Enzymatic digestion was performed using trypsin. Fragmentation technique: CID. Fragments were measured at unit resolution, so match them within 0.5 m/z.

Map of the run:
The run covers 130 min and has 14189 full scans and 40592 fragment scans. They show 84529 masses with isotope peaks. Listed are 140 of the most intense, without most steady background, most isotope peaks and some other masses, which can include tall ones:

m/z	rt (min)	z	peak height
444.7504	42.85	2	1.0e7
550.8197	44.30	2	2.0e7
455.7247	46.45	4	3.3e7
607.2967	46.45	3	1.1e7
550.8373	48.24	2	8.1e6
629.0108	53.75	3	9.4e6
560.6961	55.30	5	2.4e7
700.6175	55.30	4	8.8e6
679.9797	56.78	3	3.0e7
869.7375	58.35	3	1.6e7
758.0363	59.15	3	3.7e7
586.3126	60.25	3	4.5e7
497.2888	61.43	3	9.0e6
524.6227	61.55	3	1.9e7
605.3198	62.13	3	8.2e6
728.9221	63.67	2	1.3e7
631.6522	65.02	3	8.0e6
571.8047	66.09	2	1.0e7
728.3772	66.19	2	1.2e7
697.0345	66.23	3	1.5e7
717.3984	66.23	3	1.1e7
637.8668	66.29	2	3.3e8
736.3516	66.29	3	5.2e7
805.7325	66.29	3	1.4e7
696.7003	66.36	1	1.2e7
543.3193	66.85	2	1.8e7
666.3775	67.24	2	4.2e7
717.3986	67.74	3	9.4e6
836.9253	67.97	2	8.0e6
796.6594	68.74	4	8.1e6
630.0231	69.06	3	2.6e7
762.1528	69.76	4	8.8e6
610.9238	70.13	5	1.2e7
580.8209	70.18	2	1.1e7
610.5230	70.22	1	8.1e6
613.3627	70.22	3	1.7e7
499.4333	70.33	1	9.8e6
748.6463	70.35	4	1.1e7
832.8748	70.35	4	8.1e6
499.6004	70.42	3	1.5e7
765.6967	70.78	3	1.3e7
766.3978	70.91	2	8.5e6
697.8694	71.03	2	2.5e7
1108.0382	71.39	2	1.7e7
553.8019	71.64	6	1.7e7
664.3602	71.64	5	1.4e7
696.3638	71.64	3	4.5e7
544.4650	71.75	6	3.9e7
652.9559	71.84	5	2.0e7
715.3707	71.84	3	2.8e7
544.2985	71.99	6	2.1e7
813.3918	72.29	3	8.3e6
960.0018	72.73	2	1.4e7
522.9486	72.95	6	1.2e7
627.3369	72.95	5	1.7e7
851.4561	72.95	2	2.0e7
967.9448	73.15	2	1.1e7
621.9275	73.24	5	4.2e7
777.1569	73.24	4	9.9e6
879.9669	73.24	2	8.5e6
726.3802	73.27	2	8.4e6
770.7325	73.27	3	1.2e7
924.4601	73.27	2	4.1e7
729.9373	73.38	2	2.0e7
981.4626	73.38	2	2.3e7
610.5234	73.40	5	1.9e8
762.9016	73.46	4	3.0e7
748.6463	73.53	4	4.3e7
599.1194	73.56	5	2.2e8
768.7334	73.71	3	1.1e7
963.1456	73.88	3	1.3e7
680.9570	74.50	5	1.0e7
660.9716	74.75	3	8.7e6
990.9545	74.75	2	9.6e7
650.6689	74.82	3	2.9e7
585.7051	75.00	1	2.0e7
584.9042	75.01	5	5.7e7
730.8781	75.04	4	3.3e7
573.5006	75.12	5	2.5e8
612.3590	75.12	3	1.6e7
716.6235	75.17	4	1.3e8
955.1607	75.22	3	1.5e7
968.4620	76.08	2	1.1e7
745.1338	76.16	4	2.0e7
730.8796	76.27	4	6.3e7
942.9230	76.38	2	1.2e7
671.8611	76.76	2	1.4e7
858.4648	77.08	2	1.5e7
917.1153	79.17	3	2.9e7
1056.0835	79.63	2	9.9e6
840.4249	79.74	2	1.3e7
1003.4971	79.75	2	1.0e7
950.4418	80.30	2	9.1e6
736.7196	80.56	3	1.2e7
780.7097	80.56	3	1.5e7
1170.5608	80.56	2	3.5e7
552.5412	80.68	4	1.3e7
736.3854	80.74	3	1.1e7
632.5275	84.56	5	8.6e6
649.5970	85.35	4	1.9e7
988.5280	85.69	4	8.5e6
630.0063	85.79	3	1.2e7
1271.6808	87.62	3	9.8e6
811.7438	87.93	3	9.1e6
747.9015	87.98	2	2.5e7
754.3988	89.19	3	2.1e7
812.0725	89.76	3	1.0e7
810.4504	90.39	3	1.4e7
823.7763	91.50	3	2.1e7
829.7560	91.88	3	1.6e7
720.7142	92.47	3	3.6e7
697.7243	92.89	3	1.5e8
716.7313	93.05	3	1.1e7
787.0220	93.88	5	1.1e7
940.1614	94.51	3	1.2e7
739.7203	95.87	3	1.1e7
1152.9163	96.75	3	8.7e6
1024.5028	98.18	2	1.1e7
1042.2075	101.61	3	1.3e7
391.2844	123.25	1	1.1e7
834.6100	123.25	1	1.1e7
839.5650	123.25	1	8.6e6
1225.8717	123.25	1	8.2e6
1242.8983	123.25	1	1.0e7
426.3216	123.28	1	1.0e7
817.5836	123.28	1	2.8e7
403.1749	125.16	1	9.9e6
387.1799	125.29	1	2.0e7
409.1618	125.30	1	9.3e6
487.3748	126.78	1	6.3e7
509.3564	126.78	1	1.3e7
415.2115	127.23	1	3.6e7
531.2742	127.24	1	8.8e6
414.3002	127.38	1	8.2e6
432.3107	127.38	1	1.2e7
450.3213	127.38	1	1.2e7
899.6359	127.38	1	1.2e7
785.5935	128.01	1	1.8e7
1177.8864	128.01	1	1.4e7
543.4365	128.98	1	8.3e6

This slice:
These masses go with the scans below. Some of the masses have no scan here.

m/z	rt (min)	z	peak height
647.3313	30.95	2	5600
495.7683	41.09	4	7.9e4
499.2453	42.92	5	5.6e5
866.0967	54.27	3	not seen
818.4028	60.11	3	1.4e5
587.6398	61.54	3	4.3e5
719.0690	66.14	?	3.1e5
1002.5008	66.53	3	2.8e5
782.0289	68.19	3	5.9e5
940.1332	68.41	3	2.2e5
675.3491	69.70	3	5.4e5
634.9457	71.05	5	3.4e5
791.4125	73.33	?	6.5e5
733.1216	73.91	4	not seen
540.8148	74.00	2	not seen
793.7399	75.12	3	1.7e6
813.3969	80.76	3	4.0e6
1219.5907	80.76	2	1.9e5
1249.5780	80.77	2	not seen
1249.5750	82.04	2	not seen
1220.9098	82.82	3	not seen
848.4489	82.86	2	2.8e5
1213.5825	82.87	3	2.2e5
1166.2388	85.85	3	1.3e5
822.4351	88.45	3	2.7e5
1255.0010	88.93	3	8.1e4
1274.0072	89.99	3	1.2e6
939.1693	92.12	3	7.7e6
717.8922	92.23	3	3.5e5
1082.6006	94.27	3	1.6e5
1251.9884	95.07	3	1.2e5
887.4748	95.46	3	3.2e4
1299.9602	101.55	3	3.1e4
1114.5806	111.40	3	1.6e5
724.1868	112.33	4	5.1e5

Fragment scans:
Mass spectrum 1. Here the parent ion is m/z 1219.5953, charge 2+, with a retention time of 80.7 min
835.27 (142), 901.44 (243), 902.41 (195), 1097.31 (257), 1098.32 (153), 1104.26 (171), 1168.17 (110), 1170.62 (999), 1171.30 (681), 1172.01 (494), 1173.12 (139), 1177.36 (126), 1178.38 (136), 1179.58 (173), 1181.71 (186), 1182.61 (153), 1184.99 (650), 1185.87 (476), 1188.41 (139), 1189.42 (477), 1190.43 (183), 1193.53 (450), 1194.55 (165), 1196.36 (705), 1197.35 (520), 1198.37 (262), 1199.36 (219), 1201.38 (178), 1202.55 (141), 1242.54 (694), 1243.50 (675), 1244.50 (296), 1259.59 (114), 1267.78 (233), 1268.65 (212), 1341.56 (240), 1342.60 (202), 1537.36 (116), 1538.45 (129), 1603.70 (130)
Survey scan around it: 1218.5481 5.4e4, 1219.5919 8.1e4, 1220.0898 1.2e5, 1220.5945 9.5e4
Labelled peaks: b10 at 1196.36, y11 at 1242.54, y11 13C at 1243.50, b10 13C at 1197.35, b9 at 1097.31, y8 at 901.44, y12 at 1341.56, y12 13C at 1342.60, b9 13C at 1098.32, b7 at 835.27, b10-18 at 1178.38, y14 at 1603.70
Putative peptide: GKEEEFDFDVPEDLGPLQFVK 90%

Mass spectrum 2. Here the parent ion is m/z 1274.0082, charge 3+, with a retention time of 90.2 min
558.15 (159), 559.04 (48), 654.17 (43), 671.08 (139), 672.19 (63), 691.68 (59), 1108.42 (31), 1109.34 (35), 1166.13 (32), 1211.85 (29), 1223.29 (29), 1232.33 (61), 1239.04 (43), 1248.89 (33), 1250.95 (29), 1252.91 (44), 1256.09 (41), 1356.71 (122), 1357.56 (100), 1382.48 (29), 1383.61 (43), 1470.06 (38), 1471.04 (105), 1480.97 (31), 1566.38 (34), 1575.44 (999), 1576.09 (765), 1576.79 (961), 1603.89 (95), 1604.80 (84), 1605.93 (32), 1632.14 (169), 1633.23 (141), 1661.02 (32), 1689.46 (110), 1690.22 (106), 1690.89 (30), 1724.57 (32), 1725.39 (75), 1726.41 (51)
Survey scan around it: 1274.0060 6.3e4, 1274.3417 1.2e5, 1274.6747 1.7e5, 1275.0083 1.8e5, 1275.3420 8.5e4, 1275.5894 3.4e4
Labelled peaks: y29^2 at 1575.44, y30^2 at 1632.14, b6 at 558.15, b7 at 671.08, y25^2 at 1356.71, y31^2 at 1689.46, b7 13C at 672.19, b6 13C at 559.04, y29-18^2 at 1566.38, y23^2 at 1248.89, b33^2 at 1724.57, b11 at 1108.42
Putative peptide: [Carbamidomethyl]-VGSAADIPINISETDLSLLTATVVPPSGREEPC[Carbamidomethyl]LLK 35% or something else 65%

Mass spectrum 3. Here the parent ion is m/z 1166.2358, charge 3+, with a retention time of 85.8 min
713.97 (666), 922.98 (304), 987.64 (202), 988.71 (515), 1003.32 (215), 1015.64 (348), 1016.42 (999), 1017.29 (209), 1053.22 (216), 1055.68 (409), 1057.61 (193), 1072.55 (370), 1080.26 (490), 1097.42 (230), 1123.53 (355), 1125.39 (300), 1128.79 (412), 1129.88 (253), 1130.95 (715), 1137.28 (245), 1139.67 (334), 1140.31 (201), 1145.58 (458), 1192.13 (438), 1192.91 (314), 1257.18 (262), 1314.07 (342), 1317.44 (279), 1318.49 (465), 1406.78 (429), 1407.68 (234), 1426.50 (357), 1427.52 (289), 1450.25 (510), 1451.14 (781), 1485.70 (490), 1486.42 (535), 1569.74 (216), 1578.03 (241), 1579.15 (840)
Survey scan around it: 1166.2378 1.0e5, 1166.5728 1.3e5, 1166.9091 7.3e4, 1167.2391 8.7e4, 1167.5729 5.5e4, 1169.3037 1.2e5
Labelled peaks: y18^2 at 1016.42, y12^2 at 713.97, y26^2 at 1450.25, y27^2 at 1485.70, y25^2 at 1406.78, y19^2 at 1072.55, y12 at 1426.50, y23^2 at 1314.07, y16^2 at 922.98, y12 13C at 1427.52, y22^2 at 1257.18, y29^2 at 1578.03, b12 at 1097.42, y29-17^2 or y29-18^2 at 1569.74, y17^2 at 987.64
Putative peptide: AGNVGQASGELLQQIGESDTDPHFQDVLMQLAK 90%

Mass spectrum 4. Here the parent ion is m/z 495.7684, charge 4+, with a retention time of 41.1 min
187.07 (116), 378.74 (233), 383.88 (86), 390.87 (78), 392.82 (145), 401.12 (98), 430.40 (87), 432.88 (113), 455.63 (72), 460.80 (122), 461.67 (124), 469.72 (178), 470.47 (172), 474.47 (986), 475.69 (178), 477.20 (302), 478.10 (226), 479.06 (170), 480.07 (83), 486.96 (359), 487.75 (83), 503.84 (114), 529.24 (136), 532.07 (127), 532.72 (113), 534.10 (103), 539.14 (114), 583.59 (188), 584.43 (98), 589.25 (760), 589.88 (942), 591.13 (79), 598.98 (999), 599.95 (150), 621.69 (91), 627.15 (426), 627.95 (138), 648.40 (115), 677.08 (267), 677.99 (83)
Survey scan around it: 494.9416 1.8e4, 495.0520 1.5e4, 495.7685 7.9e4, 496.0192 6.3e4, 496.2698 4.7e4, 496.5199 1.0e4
Labelled peaks: y9^2 at 598.98, y15^3 at 627.15, y11^2 at 677.08, b7^2 at 392.82, a2 at 187.07, y10^2 at 648.40, y3 at 401.12
Putative peptide: TLREQGVEEH[Carbamidomethyl]ETLLLR 40% or TLREQGVEEHE[Carbamidomethyl]TLLLR 30% or something else 30%
The doubt is over which residue is modified.

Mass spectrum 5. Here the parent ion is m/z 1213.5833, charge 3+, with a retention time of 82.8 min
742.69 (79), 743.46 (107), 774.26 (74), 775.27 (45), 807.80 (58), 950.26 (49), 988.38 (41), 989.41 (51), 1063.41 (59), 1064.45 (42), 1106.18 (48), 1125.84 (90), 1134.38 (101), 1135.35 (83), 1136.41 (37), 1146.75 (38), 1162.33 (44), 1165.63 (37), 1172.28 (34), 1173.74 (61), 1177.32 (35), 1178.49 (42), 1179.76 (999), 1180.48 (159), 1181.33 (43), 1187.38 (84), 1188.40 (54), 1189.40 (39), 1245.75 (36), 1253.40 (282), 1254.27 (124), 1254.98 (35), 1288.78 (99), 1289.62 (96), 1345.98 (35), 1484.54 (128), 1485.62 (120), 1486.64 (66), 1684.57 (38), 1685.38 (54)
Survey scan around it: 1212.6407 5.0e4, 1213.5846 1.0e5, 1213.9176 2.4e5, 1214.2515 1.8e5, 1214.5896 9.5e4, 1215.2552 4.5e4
Labelled peaks: y23^2 at 1253.40, y13 at 1484.54, y13 13C at 1485.62, b10 at 1134.38, y24^2 at 1288.78, y20^2 at 1125.84, b11-18 at 1187.38, b10 13C at 1135.35, y13^2 at 742.69, y6 at 774.26, b9 at 1063.41, b11-18 13C at 1188.40, b8 at 950.26, y6 13C at 775.27, b9 13C at 1064.45, y8 at 988.38
Putative peptide: VVWSDSFEIAAPSDSYLSAEPGQDVTLTC[Carbamidomethyl]QLPR 90%

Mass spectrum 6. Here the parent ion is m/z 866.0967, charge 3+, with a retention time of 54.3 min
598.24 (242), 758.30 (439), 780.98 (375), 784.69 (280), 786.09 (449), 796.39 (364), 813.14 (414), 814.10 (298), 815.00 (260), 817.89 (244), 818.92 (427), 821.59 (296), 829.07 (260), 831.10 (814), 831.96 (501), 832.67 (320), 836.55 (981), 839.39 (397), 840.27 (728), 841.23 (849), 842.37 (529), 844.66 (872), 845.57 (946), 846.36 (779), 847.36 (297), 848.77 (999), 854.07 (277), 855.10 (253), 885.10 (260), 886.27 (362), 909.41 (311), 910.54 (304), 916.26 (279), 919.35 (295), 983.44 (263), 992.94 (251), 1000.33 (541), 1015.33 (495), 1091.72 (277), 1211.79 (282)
Labelled peaks: y14^2 at 844.66, y7 at 841.23, y7 13C at 842.37, b6 at 796.39, b7 at 909.41, b20^2 at 1211.79, b16^2 at 992.94
Putative peptide: [Carbamidomethyl]-LRNIELIC[Carbamidomethyl]QENEGENDPVLQR 35% or something else 65%

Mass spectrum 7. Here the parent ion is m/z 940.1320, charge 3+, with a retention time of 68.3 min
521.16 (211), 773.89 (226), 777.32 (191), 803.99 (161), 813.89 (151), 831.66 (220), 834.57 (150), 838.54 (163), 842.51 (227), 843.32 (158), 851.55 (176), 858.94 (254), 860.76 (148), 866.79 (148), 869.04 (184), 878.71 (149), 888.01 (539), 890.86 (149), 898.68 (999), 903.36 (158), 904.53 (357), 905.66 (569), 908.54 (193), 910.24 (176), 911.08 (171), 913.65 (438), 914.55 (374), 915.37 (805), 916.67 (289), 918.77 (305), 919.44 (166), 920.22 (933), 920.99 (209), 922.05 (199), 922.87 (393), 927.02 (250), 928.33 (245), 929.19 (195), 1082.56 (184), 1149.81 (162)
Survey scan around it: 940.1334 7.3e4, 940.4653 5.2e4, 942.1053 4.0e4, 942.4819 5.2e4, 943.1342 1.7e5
Labelled peaks: no assignments
Putative peptide: no confident match

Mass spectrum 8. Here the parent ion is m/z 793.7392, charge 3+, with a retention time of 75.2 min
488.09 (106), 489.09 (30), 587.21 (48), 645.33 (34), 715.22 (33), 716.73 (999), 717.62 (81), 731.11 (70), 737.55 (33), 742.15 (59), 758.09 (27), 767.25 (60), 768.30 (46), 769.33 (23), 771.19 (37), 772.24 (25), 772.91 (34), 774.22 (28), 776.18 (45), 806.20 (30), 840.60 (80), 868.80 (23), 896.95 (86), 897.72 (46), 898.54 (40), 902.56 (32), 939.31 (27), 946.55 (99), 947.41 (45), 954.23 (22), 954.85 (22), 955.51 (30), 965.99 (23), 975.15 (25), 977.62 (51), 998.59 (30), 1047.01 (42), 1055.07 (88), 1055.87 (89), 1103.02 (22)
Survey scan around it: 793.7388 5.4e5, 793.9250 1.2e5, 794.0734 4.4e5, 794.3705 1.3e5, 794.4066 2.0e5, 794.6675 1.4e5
Labelled peaks: y4 at 488.09, b16^2 at 946.55, y18^2 at 1055.07, b15^2 at 896.95, b14^2 at 840.60, y5 at 587.21, b11^2 at 645.33, y4 13C at 489.09, y17^2 at 998.59, b17^2 at 975.15, b19^2 at 1103.02
Putative peptide: [Carbamidomethyl]-NVLSLTDRGEFFNELVGQQR 70% or something else 30%

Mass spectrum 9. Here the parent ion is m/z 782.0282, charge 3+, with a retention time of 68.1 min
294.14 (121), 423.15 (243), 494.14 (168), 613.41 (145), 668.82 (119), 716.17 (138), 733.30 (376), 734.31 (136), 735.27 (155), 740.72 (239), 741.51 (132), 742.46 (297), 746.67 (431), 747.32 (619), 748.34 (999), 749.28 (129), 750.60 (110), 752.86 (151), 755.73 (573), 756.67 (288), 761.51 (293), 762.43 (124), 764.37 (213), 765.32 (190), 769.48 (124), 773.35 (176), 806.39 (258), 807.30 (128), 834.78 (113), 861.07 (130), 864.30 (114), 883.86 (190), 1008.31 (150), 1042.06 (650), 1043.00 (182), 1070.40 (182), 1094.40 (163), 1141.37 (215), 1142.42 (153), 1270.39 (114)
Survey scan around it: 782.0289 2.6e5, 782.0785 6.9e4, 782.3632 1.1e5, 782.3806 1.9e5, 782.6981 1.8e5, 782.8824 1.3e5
Labelled peaks: y18-18^2 at 1042.06, y7 at 733.30, b12^2 at 742.46, b13^2 at 806.39, y13^2 at 773.35, y9 at 1008.31, y12^2 or y7-17 at 716.17, y7 13C at 734.31, b11^2 at 668.82, b14^2 at 834.78
Putative peptide: KDLQDAENFFQFQGDADDLK 90%

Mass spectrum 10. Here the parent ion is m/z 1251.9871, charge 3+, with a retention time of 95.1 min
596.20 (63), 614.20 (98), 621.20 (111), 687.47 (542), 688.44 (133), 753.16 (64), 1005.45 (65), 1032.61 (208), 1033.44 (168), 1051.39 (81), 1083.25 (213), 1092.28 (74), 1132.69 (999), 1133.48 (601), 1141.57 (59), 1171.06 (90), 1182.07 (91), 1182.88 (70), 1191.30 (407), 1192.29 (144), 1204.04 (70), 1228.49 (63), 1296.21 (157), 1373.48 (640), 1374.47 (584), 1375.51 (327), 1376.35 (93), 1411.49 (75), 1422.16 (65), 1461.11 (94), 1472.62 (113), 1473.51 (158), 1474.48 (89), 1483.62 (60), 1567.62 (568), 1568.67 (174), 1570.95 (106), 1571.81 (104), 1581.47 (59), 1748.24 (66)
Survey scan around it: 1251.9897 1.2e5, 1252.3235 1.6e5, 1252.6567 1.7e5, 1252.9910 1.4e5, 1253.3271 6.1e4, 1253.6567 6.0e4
Labelled peaks: b23-18^2 at 1132.69, y12 at 1373.48, y12 13C at 1374.47, b31^2 at 1567.62, y12^2 at 687.47, b24^2 at 1191.30, b22-18^2 at 1083.25, b21-18^2 at 1032.61, y13 at 1472.62, y5 at 621.20, y29^2 at 1570.95, b7 at 614.20, b24-18^2 at 1182.07, y33^3 at 1171.06, b11 at 1051.39, b34^2 at 1748.24, b7-18 at 596.20, b15 at 1483.62, b23^2 at 1141.57
Putative peptide: VGSAADIPINISETDLSLLTATVVPPSGREEPC[Trioxidation]LLK 35% or something else 65%

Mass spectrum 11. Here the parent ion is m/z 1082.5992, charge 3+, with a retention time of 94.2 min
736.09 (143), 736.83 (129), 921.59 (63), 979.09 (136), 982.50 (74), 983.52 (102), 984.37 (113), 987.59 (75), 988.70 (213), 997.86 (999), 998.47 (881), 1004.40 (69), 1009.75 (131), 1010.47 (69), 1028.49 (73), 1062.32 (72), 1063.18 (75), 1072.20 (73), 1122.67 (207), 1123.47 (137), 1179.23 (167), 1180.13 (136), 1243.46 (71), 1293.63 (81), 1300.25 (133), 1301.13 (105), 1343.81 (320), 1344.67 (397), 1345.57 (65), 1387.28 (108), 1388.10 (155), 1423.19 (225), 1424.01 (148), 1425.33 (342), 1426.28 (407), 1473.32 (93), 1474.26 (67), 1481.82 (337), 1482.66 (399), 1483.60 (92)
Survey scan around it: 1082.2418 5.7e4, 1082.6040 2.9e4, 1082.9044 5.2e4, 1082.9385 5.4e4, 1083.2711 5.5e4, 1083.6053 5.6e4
Labelled peaks: y26^2 at 1425.33, y27^2 at 1481.82, y25^2 at 1343.81, b18^2 at 988.70, y21^2 at 1122.67, y22^2 at 1179.23, y18^2 at 979.09, y24^2 at 1300.25, y20-18^2 at 1063.18, y19^2 at 1028.49, y20^2 at 1072.20, y23^2 at 1243.46, y17^2 at 921.59
Putative peptide: [Carbamidomethyl]-LLLYSNQLTSVDSGLLSNLGALTELRLER 35% or something else 65%

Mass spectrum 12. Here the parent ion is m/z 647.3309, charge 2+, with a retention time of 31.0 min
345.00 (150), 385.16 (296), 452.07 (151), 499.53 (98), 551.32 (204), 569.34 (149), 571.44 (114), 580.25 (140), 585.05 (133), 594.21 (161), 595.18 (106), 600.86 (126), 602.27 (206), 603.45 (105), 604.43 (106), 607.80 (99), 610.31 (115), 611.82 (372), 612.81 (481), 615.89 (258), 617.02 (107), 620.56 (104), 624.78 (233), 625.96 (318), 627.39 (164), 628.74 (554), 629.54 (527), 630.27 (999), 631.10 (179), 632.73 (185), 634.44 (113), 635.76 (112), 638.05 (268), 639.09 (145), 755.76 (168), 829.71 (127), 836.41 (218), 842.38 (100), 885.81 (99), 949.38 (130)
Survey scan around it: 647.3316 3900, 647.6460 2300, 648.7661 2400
Labelled peaks: y6 at 836.41, y3 at 452.07, b3 at 345.00, y4 at 580.25, y7 at 949.38, b7 at 842.38
Putative peptide: [Carbamidomethyl]-STVLQQQYNR 30% or something else 70%

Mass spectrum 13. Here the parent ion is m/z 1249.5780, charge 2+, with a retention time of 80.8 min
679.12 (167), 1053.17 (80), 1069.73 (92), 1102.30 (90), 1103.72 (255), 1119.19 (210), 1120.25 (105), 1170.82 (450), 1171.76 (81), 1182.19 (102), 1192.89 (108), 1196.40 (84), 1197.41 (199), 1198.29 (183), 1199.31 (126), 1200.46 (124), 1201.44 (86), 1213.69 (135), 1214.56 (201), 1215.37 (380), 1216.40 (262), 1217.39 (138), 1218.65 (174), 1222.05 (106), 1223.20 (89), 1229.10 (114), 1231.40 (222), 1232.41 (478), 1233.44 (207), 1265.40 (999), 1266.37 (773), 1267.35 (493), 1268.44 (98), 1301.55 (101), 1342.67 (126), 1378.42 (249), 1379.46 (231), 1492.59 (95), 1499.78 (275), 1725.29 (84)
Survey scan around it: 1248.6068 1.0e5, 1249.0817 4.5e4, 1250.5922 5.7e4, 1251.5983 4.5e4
Labelled peaks: y11 at 1265.40, y11 13C at 1266.37, b11-18 at 1215.37, y12 at 1378.42, y12 13C at 1379.46, y6 at 679.12, b10-18 at 1102.30, y9 at 1053.17
Putative peptide: DDEFLSN[Deamidated]GQLLPDNFIAAC[Carbamidomethyl]TEK 25% or DDEFLSNGQLLPDN[Deamidated]FIAAC[Carbamidomethyl]TEK 15% or DDEFLSNGQLLPDNFIAAC[Carbamidomethyl]TEK picked at isotope +1 10% or something else 50%

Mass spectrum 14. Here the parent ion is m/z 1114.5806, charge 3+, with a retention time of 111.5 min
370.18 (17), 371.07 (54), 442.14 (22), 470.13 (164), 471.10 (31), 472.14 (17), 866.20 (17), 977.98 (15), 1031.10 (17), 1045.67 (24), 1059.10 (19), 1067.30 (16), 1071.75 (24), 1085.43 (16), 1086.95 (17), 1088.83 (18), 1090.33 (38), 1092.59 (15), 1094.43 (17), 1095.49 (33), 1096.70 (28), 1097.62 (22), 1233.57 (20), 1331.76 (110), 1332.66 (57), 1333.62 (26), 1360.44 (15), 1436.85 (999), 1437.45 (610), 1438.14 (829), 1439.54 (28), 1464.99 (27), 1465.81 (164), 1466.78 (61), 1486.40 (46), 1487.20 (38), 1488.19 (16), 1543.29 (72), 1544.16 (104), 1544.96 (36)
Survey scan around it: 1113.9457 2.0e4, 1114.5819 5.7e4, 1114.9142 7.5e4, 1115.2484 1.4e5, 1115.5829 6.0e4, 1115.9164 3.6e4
Labelled peaks: y27^2 at 1436.85, b4 at 470.13, y25^2 at 1331.76, y29^2 at 1543.29, b3 at 371.07, y28^2 at 1486.40, b4 13C at 471.10, y23^2 at 1233.57
Putative peptide: [Carbamidomethyl]-AQNVPLPVSTLVEFVIAATDC[Carbamidomethyl]TAKEVTDPAK 40% or something else 60%

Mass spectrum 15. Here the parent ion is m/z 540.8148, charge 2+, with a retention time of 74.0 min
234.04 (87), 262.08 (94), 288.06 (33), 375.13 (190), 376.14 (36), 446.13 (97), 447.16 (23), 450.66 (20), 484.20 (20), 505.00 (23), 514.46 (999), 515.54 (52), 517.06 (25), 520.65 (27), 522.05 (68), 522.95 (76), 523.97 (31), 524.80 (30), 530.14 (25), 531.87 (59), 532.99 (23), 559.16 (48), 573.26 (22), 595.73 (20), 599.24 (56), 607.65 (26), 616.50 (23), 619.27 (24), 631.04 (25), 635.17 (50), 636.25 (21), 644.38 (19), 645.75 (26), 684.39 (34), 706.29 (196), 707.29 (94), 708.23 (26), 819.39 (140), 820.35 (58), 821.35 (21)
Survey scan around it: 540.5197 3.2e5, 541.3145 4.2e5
Labelled peaks: y6 or b6 at 706.29, y3 or b3 at 375.13, y7 at 819.39, y4 at 446.13, b2 at 262.08, a2 at 234.04, b4 at 522.05, y7 13C at 820.35, b5 at 635.17, y5 at 559.16, y2 at 288.06, y4 13C at 447.16, b5 13C at 636.25
Putative peptide: [Carbamidomethyl]-GFIFLASLR 85% or something else 15%

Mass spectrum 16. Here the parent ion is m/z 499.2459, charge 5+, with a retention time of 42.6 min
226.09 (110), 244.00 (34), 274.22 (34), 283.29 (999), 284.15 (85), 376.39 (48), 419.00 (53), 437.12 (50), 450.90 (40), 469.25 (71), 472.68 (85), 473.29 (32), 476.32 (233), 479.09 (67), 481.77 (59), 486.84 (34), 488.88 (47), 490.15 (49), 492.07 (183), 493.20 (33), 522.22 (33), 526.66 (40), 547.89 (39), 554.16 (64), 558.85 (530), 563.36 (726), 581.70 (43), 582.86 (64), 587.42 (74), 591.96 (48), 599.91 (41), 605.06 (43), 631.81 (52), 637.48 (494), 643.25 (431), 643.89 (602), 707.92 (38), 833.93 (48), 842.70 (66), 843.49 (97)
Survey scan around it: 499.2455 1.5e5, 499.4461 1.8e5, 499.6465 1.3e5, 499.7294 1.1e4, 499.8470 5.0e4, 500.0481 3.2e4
Labelled peaks: y4^2 at 283.29, b2-18 at 226.09
Putative peptide: DKPIC[Carbamidomethyl]HTTGAFLRDEADFRDK 85% or something else 15%

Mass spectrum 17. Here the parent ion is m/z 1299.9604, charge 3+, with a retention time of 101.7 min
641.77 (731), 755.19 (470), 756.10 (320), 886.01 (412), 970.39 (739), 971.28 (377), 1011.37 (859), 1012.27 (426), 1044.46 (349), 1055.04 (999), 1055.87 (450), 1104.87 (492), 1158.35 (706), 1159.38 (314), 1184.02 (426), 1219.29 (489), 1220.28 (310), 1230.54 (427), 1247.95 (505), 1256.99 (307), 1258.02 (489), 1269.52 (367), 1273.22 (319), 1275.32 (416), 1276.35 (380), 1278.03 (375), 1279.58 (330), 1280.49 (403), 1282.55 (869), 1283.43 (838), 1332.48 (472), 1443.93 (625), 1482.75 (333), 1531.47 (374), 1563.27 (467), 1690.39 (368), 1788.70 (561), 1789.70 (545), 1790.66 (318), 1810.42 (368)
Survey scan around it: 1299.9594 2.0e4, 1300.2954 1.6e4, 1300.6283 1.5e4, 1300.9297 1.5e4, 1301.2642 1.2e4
Labelled peaks: y18^2 at 1055.04, y10 at 1011.37, y11 at 1158.35, b25^2 at 1443.93, b17 at 1788.70, b17 13C at 1789.70, y19^2 at 1104.87, y22^2 or b11 at 1219.29, b12 at 1332.48, y7 at 755.19, y21^2 at 1184.02, y10 13C at 1012.27, b14 at 1531.47, b19^2 at 1044.46, y27^2 at 1482.75, y11 13C at 1159.38
Putative peptide: DLDKANYLSQALQAGTVWINC[Carbamidomethyl]YDVFGAQSPFGGYK picked at isotope +1 85% or something else 15%

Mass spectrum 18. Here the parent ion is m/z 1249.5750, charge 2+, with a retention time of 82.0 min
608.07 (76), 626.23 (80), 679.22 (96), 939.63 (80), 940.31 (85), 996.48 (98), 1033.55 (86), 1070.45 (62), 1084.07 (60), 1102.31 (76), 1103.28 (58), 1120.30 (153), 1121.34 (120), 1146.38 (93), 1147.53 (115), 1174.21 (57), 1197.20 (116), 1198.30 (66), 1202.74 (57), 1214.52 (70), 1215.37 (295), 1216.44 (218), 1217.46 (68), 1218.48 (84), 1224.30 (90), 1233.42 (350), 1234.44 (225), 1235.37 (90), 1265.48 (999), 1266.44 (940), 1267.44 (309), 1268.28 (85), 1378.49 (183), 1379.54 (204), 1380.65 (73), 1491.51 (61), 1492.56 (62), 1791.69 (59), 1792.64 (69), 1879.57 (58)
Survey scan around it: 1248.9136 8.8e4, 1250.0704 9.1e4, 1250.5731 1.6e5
Labelled peaks: y11 at 1265.48, y11 13C at 1266.44, b11 at 1233.42, b11-18 at 1215.37, b11 13C at 1234.44, y12 at 1378.49, b10 at 1120.30, b10 13C at 1121.34, y18^2 at 996.48, y6 at 679.22, y17^2 at 940.31, y5 at 608.07, b10-18 at 1102.31, y19^2 at 1070.45, y13 13C at 1492.56, y13 at 1491.51
Putative peptide: DDEFLSN[Deamidated]GQLLPDNFIAAC[Carbamidomethyl]TEK 75% or DDEFLSNGQ[Deamidated]LLPDNFIAAC[Carbamidomethyl]TEK 5% or something else 20%
The doubt is over which residue is modified.

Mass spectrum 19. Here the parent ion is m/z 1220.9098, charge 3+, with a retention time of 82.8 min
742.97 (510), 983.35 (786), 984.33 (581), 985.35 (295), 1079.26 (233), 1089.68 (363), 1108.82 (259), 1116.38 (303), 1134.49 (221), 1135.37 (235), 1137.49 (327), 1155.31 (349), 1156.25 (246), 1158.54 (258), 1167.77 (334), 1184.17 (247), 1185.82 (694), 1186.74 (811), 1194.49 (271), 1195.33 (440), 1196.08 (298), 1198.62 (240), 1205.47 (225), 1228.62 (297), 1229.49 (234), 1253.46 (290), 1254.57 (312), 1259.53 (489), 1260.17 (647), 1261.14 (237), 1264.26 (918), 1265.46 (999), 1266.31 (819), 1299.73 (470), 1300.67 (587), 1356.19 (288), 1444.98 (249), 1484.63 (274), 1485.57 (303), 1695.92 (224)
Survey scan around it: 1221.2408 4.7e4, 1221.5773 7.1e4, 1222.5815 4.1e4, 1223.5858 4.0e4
Labelled peaks: y23^2 at 1264.26, y13^2 at 742.97, y24^2 at 1299.73, b21^2 at 1137.49, y22^2 at 1228.62, y25^2 at 1356.19, y13 at 1484.63, b11 at 1205.47, b10 at 1134.49
Putative peptide: VVWSDSFEIAAPSDSYLSAEPGQDVTLTC[Carbamidomethyl]QLPR with a sodium ion in place of a proton (+21.982 Da); the site is not settled 40% or something else 60%

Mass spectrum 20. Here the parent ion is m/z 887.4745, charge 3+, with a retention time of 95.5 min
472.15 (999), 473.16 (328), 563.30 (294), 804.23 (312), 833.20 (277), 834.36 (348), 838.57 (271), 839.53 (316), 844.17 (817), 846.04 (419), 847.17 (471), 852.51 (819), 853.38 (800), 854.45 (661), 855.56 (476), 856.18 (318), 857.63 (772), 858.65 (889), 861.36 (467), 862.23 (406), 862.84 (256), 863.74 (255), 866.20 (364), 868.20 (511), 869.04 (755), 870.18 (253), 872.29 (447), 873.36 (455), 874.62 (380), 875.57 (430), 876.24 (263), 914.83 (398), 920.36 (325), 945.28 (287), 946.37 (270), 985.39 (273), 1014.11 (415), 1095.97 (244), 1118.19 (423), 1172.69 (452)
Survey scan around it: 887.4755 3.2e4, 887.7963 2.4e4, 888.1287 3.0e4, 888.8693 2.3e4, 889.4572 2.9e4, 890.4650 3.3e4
Labelled peaks: y16^2 at 858.65, b19^2 at 914.83, b9 at 874.62, y4 at 563.30, b10 at 945.28, y7 at 833.20, b21^2 or y9-18 at 985.39
Putative peptide: LAYVAAGDLAPINAFIGGLAAQEVM[Carbamidomethyl]K 20% or LAYVAAGDLAPINAFIGGLAAQE[Carbamidomethyl]VMK 15% or something else 65%
The doubt is over which residue is modified.

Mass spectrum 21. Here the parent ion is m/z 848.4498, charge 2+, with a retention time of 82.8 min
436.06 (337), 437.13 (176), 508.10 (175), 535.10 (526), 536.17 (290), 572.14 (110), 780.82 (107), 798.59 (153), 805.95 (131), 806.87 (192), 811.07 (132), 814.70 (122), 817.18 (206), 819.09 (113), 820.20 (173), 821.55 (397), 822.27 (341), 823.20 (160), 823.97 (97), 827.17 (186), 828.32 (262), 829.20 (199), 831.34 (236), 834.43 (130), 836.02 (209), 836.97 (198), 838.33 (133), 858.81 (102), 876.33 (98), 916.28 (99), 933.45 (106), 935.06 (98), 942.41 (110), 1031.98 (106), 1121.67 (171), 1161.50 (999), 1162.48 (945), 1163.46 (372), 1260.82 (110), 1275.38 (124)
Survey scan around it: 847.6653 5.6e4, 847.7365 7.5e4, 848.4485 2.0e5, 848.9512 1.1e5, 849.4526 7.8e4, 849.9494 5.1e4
Labelled peaks: y10 at 1161.50, b4 at 535.10, b3 at 436.06, y4 at 508.10, y7 at 820.20, b11 at 1275.38, y8 at 933.45, b7 at 876.33
Putative peptide: [Carbamidomethyl]-SYQVPMLAQLSVFR 35% or something else 65%

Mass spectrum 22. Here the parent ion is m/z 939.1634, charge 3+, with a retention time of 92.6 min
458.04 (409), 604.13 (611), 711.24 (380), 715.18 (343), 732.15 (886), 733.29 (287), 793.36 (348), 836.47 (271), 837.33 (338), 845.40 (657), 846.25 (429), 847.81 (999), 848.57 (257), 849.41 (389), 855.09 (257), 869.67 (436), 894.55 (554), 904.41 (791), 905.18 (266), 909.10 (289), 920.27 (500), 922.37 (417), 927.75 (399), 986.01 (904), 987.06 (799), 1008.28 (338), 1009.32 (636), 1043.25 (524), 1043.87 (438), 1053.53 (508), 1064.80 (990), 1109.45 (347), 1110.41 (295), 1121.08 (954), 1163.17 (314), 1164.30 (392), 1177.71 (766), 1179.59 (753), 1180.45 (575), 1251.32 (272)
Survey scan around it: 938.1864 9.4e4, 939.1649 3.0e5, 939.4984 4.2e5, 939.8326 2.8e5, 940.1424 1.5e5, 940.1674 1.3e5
Labelled peaks: b17^2 at 847.81, b19^2 at 986.01, y6 at 732.15, b18^2 at 904.41, y21^2 at 1179.59, y7 at 845.40, y5 at 604.13, y18^2 at 1053.53, y7 13C at 846.25, b5 at 458.04, b8 at 711.24, b12 at 1109.45, y8 at 1008.28, b12 13C at 1110.41, y6 13C at 733.29
Putative peptide: LGSLSPGVLDGLSQLQELYLQNN[Deamidated]DLK 40% or LGSLSPGVLDGLSQLQELYLQN[Deamidated]NDLK 40% or LGSLSPGVLDGLSQLQELYLQ[Deamidated]NNDLK 5% or something else 15%
The doubt is over which residue is modified.

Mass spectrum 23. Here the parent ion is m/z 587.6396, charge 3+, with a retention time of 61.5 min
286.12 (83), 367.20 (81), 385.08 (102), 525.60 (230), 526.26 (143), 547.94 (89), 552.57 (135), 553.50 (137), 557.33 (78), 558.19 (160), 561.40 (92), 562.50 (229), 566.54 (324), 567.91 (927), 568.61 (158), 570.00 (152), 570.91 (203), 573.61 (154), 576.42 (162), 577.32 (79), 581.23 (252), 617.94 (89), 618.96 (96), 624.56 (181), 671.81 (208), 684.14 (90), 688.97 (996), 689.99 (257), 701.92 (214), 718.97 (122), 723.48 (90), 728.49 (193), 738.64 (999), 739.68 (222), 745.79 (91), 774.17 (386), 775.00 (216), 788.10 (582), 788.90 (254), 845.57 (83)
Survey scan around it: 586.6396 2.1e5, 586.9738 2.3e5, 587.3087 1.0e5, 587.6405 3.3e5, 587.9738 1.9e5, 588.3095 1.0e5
Labelled peaks: y13^2 at 738.64, y12^2 at 688.97, y14^2 at 788.10, y11^2 at 624.56, b4 at 385.08, b3 at 286.12, y15^2 at 845.57, b4-18 at 367.20
Putative peptide: ADVVESWIGEKEASLK 90%

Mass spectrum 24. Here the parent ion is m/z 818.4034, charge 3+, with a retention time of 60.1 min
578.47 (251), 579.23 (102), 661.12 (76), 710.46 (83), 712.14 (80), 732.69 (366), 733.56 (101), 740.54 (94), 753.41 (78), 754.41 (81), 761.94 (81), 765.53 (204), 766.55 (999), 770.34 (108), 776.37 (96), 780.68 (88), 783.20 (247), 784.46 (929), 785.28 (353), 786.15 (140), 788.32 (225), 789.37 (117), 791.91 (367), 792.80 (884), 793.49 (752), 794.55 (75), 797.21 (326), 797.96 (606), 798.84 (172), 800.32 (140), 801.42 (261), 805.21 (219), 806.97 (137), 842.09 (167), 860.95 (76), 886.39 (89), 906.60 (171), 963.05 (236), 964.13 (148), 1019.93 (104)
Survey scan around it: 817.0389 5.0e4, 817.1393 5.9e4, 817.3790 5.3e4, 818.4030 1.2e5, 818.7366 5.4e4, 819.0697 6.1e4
Labelled peaks: y15^2 at 784.46, y11^2 at 578.47, y18^2 at 963.05, y17^2 at 906.60, y16^2 at 842.09, b9 at 886.39, y22^3 at 761.94, b8-18 at 753.41
Putative peptide: IGTGSLLEDPSLDPSASAGPHEFR 90%

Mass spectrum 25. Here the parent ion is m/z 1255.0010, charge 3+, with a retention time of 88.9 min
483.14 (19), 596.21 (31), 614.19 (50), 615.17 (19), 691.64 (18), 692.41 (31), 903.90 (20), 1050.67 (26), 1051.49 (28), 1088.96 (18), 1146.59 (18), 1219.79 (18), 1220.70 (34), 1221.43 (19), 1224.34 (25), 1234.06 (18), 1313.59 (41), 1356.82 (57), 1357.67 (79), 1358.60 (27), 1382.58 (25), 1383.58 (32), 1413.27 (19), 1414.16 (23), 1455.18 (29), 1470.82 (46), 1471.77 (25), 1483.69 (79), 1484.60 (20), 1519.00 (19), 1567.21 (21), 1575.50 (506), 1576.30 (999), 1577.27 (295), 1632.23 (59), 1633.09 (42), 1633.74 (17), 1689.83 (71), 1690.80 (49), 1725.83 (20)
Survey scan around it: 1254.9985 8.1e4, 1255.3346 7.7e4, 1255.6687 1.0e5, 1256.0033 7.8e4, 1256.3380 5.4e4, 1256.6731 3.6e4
Labelled peaks: y29^2 at 1575.50, b15 at 1483.69, y31^2 at 1689.83, y25^2 at 1356.82, b7 at 614.19, y24^2 at 1313.59, b7-18 at 596.21, b11 at 1051.49, y29^3 at 1050.67, y12 at 1382.58, b31^2 at 1567.21, b15 13C at 1484.60, b7 13C at 615.17
Putative peptide: VGSAADIPINISETDLSLLTATVVPPSGREEPC[Carbamidomethyl]LLK 90%

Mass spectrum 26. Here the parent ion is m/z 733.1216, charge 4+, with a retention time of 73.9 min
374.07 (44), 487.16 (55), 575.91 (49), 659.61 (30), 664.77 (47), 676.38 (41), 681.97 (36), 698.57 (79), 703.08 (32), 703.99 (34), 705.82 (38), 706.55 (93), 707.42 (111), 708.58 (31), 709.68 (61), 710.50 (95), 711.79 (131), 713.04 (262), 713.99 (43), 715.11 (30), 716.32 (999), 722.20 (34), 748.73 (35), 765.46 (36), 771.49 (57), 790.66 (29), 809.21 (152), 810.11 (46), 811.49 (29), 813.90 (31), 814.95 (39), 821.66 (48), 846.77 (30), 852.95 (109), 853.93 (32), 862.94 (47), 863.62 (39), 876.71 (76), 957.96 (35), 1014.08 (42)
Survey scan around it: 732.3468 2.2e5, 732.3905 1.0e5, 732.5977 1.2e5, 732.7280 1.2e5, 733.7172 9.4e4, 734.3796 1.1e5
Labelled peaks: y17^3 at 707.42, b21^3 or y21^3 at 852.95, y3 at 374.07, b16^2 at 1014.08, b13^2 at 811.49
Putative peptide: RDTINPLYDETFRYEISESLLAQR 90%

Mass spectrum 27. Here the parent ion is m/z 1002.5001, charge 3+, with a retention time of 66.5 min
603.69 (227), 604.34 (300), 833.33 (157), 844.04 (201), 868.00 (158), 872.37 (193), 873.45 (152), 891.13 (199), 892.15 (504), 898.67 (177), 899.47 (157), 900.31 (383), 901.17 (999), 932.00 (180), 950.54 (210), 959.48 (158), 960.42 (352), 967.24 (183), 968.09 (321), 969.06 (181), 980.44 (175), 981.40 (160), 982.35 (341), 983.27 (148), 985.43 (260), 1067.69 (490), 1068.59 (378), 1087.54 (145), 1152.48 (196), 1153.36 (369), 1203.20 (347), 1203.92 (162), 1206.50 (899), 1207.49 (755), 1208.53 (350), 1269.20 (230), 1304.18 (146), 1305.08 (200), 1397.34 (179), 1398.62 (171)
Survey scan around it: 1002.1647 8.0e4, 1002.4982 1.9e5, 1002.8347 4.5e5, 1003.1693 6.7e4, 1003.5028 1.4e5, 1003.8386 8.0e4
Labelled peaks: y12 at 1206.50, y12 13C at 1207.49, y21^2 at 1067.69, b18^2 at 900.31, y19^2 at 960.42, y24^2 at 1203.20, b17^2 at 844.04, y23^2 at 1152.48, b9 at 872.37, y28^3 at 932.00, y28^2 at 1397.34, y10 at 980.44, b10 at 959.48, y9 at 833.33, y26^2 at 1304.18, b11 at 1087.54
Putative peptide: VLGEAMTGISQNAKN[Deamidated]GNLPEFGDAIATASK 65% or VLGEAMTGISQN[Deamidated]AKNGNLPEFGDAIATASK 10% or VLGEAMTGISQNAKNGN[Deamidated]LPEFGDAIATASK 10% or something else 15%
The doubt is over which residue is modified.

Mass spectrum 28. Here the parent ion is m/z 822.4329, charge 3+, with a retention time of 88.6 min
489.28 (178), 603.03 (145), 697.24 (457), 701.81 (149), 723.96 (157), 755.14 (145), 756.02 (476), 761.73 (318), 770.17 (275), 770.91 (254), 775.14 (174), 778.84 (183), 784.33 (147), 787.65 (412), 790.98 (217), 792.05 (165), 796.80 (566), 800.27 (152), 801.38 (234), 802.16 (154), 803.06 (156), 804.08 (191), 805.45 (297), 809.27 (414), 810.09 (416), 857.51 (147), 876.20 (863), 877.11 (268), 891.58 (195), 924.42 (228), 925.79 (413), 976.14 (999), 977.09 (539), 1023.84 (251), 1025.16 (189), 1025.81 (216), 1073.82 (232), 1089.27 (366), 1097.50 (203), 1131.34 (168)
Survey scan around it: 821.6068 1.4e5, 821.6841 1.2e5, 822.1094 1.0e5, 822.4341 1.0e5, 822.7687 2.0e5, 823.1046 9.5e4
Labelled peaks: y20^2 at 976.14, y18^2 at 876.20, b15^2 at 796.80, b6-18 at 697.24, y19^2 at 925.79, b18^2 at 924.42, y16^2 at 790.98, y21^2 at 1025.81
Putative peptide: [Carbamidomethyl]-DDQVTVIGAGVTLHEALAAAESLK 20% or DD[Carbamidomethyl]QVTVIGAGVTLHEALAAAESLK 10% or D[Carbamidomethyl]DQVTVIGAGVTLHEALAAAESLK 10% or something else 60%
The doubt is over which residue is modified.

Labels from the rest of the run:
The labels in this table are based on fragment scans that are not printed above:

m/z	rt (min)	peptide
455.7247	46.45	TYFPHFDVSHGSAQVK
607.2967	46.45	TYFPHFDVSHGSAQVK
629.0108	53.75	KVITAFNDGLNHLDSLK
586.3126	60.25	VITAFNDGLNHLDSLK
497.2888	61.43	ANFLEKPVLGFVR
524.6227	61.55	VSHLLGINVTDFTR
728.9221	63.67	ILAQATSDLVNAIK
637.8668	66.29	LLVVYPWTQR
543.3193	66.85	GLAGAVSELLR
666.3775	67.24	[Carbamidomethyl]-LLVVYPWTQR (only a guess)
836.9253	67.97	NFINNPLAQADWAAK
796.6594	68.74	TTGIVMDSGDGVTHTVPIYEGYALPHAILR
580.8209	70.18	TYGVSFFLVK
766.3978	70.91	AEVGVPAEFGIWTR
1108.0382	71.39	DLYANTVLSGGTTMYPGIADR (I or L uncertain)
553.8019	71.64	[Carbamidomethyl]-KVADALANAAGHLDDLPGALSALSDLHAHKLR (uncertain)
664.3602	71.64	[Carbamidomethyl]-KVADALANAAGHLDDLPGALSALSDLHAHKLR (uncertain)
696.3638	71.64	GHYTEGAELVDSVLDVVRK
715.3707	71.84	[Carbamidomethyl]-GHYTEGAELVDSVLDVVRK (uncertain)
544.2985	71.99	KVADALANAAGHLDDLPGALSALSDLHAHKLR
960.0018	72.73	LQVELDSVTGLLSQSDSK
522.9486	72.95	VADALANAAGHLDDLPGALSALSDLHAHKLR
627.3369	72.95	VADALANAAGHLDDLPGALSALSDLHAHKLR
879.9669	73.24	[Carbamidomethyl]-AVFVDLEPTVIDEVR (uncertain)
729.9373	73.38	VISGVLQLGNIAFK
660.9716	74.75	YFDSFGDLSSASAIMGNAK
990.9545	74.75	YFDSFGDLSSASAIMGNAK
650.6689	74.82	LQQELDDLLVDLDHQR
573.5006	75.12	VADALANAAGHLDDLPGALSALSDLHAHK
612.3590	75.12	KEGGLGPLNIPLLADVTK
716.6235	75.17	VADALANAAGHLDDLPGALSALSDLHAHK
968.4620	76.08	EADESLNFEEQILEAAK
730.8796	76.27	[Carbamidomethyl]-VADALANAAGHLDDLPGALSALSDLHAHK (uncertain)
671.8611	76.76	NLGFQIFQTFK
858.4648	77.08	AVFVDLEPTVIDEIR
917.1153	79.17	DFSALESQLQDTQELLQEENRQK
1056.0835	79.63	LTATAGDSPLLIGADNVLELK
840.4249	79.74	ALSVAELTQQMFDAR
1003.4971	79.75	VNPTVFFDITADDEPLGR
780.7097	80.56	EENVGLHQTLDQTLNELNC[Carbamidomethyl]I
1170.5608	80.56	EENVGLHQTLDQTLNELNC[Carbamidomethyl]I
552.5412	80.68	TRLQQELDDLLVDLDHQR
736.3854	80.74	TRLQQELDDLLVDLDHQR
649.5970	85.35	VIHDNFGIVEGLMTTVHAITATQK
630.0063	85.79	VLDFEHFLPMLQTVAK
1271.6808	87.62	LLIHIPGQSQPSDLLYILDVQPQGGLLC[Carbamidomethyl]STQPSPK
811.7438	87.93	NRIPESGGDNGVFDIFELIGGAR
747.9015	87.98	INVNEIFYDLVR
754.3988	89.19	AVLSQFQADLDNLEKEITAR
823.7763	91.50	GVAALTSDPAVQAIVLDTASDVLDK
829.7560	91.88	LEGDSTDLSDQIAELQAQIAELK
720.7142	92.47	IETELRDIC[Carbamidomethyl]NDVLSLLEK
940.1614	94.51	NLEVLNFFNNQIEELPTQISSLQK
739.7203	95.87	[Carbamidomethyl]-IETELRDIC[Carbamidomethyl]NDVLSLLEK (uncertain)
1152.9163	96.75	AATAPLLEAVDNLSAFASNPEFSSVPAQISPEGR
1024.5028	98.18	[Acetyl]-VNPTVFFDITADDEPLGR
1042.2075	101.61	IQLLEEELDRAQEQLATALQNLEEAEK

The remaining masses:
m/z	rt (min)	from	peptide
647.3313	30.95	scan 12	[Carbamidomethyl]-STVLQQQYNR (only a guess)
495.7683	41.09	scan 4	TLREQGVEEH[Carbamidomethyl]ETLLLR (only a guess)
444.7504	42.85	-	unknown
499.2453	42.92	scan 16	DKPIC[Carbamidomethyl]HTTGAFLRDEADFRDK
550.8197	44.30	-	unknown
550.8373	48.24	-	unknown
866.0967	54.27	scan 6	[Carbamidomethyl]-LRNIELIC[Carbamidomethyl]QENEGENDPVLQR (only a guess)
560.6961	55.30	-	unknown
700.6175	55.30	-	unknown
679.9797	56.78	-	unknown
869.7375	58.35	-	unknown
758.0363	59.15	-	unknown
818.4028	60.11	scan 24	IGTGSLLEDPSLDPSASAGPHEFR
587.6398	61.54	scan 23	ADVVESWIGEKEASLK
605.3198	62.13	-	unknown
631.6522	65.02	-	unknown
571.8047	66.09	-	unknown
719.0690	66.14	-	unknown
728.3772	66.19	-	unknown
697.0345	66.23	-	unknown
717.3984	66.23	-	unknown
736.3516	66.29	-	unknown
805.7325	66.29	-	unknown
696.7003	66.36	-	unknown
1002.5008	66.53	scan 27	VLGEAMTGISQNAKN[Deamidated]GNLPEFGDAIATASK (site uncertain)
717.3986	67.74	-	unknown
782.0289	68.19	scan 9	KDLQDAENFFQFQGDADDLK
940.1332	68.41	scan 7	unknown
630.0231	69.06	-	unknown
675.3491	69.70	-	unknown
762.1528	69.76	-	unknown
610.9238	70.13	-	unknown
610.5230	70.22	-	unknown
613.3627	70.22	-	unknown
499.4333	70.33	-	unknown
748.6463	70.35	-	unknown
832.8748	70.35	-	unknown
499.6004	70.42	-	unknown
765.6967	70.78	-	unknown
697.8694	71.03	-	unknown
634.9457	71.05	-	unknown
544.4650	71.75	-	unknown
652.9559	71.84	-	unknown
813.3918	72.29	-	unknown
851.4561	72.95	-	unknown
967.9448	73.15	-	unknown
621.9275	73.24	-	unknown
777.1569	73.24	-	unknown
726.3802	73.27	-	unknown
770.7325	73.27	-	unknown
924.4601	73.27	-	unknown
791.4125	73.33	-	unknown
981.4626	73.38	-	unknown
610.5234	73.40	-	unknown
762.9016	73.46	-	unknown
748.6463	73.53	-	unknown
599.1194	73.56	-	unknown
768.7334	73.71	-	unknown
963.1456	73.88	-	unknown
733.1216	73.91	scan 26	RDTINPLYDETFRYEISESLLAQR
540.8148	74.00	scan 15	[Carbamidomethyl]-GFIFLASLR
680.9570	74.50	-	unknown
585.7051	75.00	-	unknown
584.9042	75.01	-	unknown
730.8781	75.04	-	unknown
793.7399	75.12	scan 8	[Carbamidomethyl]-NVLSLTDRGEFFNELVGQQR (uncertain)
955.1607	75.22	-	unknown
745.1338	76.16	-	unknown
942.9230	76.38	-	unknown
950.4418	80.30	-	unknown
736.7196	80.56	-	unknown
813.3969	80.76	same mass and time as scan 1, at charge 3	GKEEEFDFDVPEDLGPLQFVK
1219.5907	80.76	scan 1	GKEEEFDFDVPEDLGPLQFVK
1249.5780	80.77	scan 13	DDEFLSN[Deamidated]GQLLPDNFIAAC[Carbamidomethyl]TEK (only a guess)
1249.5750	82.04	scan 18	DDEFLSN[Deamidated]GQLLPDNFIAAC[Carbamidomethyl]TEK (site uncertain)
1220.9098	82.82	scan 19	VVWSDSFEIAAPSDSYLSAEPGQDVTLTC[Carbamidomethyl]QLPR and a sodium ion in place of a proton (+21.982 Da), position not fixed by the fragments (only a guess)
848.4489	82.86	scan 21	[Carbamidomethyl]-SYQVPMLAQLSVFR (only a guess)
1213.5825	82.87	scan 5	VVWSDSFEIAAPSDSYLSAEPGQDVTLTC[Carbamidomethyl]QLPR
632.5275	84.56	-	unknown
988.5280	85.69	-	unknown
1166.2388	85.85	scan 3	AGNVGQASGELLQQIGESDTDPHFQDVLMQLAK
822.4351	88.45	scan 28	[Carbamidomethyl]-DDQVTVIGAGVTLHEALAAAESLK (only a guess)
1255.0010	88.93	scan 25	VGSAADIPINISETDLSLLTATVVPPSGREEPC[Carbamidomethyl]LLK
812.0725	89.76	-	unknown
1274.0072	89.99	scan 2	[Carbamidomethyl]-VGSAADIPINISETDLSLLTATVVPPSGREEPC[Carbamidomethyl]LLK (only a guess)
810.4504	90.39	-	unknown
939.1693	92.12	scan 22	LGSLSPGVLDGLSQLQELYLQNN[Deamidated]DLK (site uncertain)
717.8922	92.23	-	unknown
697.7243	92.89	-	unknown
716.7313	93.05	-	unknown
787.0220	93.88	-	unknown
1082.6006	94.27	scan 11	[Carbamidomethyl]-LLLYSNQLTSVDSGLLSNLGALTELRLER (only a guess)
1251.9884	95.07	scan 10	VGSAADIPINISETDLSLLTATVVPPSGREEPC[Trioxidation]LLK (only a guess)
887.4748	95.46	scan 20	LAYVAAGDLAPINAFIGGLAAQEVM[Carbamidomethyl]K (only a guess)
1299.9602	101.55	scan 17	DLDKANYLSQALQAGTVWINC[Carbamidomethyl]YDVFGAQSPFGGYK picked at isotope +1
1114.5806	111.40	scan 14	[Carbamidomethyl]-AQNVPLPVSTLVEFVIAATDC[Carbamidomethyl]TAKEVTDPAK (only a guess)
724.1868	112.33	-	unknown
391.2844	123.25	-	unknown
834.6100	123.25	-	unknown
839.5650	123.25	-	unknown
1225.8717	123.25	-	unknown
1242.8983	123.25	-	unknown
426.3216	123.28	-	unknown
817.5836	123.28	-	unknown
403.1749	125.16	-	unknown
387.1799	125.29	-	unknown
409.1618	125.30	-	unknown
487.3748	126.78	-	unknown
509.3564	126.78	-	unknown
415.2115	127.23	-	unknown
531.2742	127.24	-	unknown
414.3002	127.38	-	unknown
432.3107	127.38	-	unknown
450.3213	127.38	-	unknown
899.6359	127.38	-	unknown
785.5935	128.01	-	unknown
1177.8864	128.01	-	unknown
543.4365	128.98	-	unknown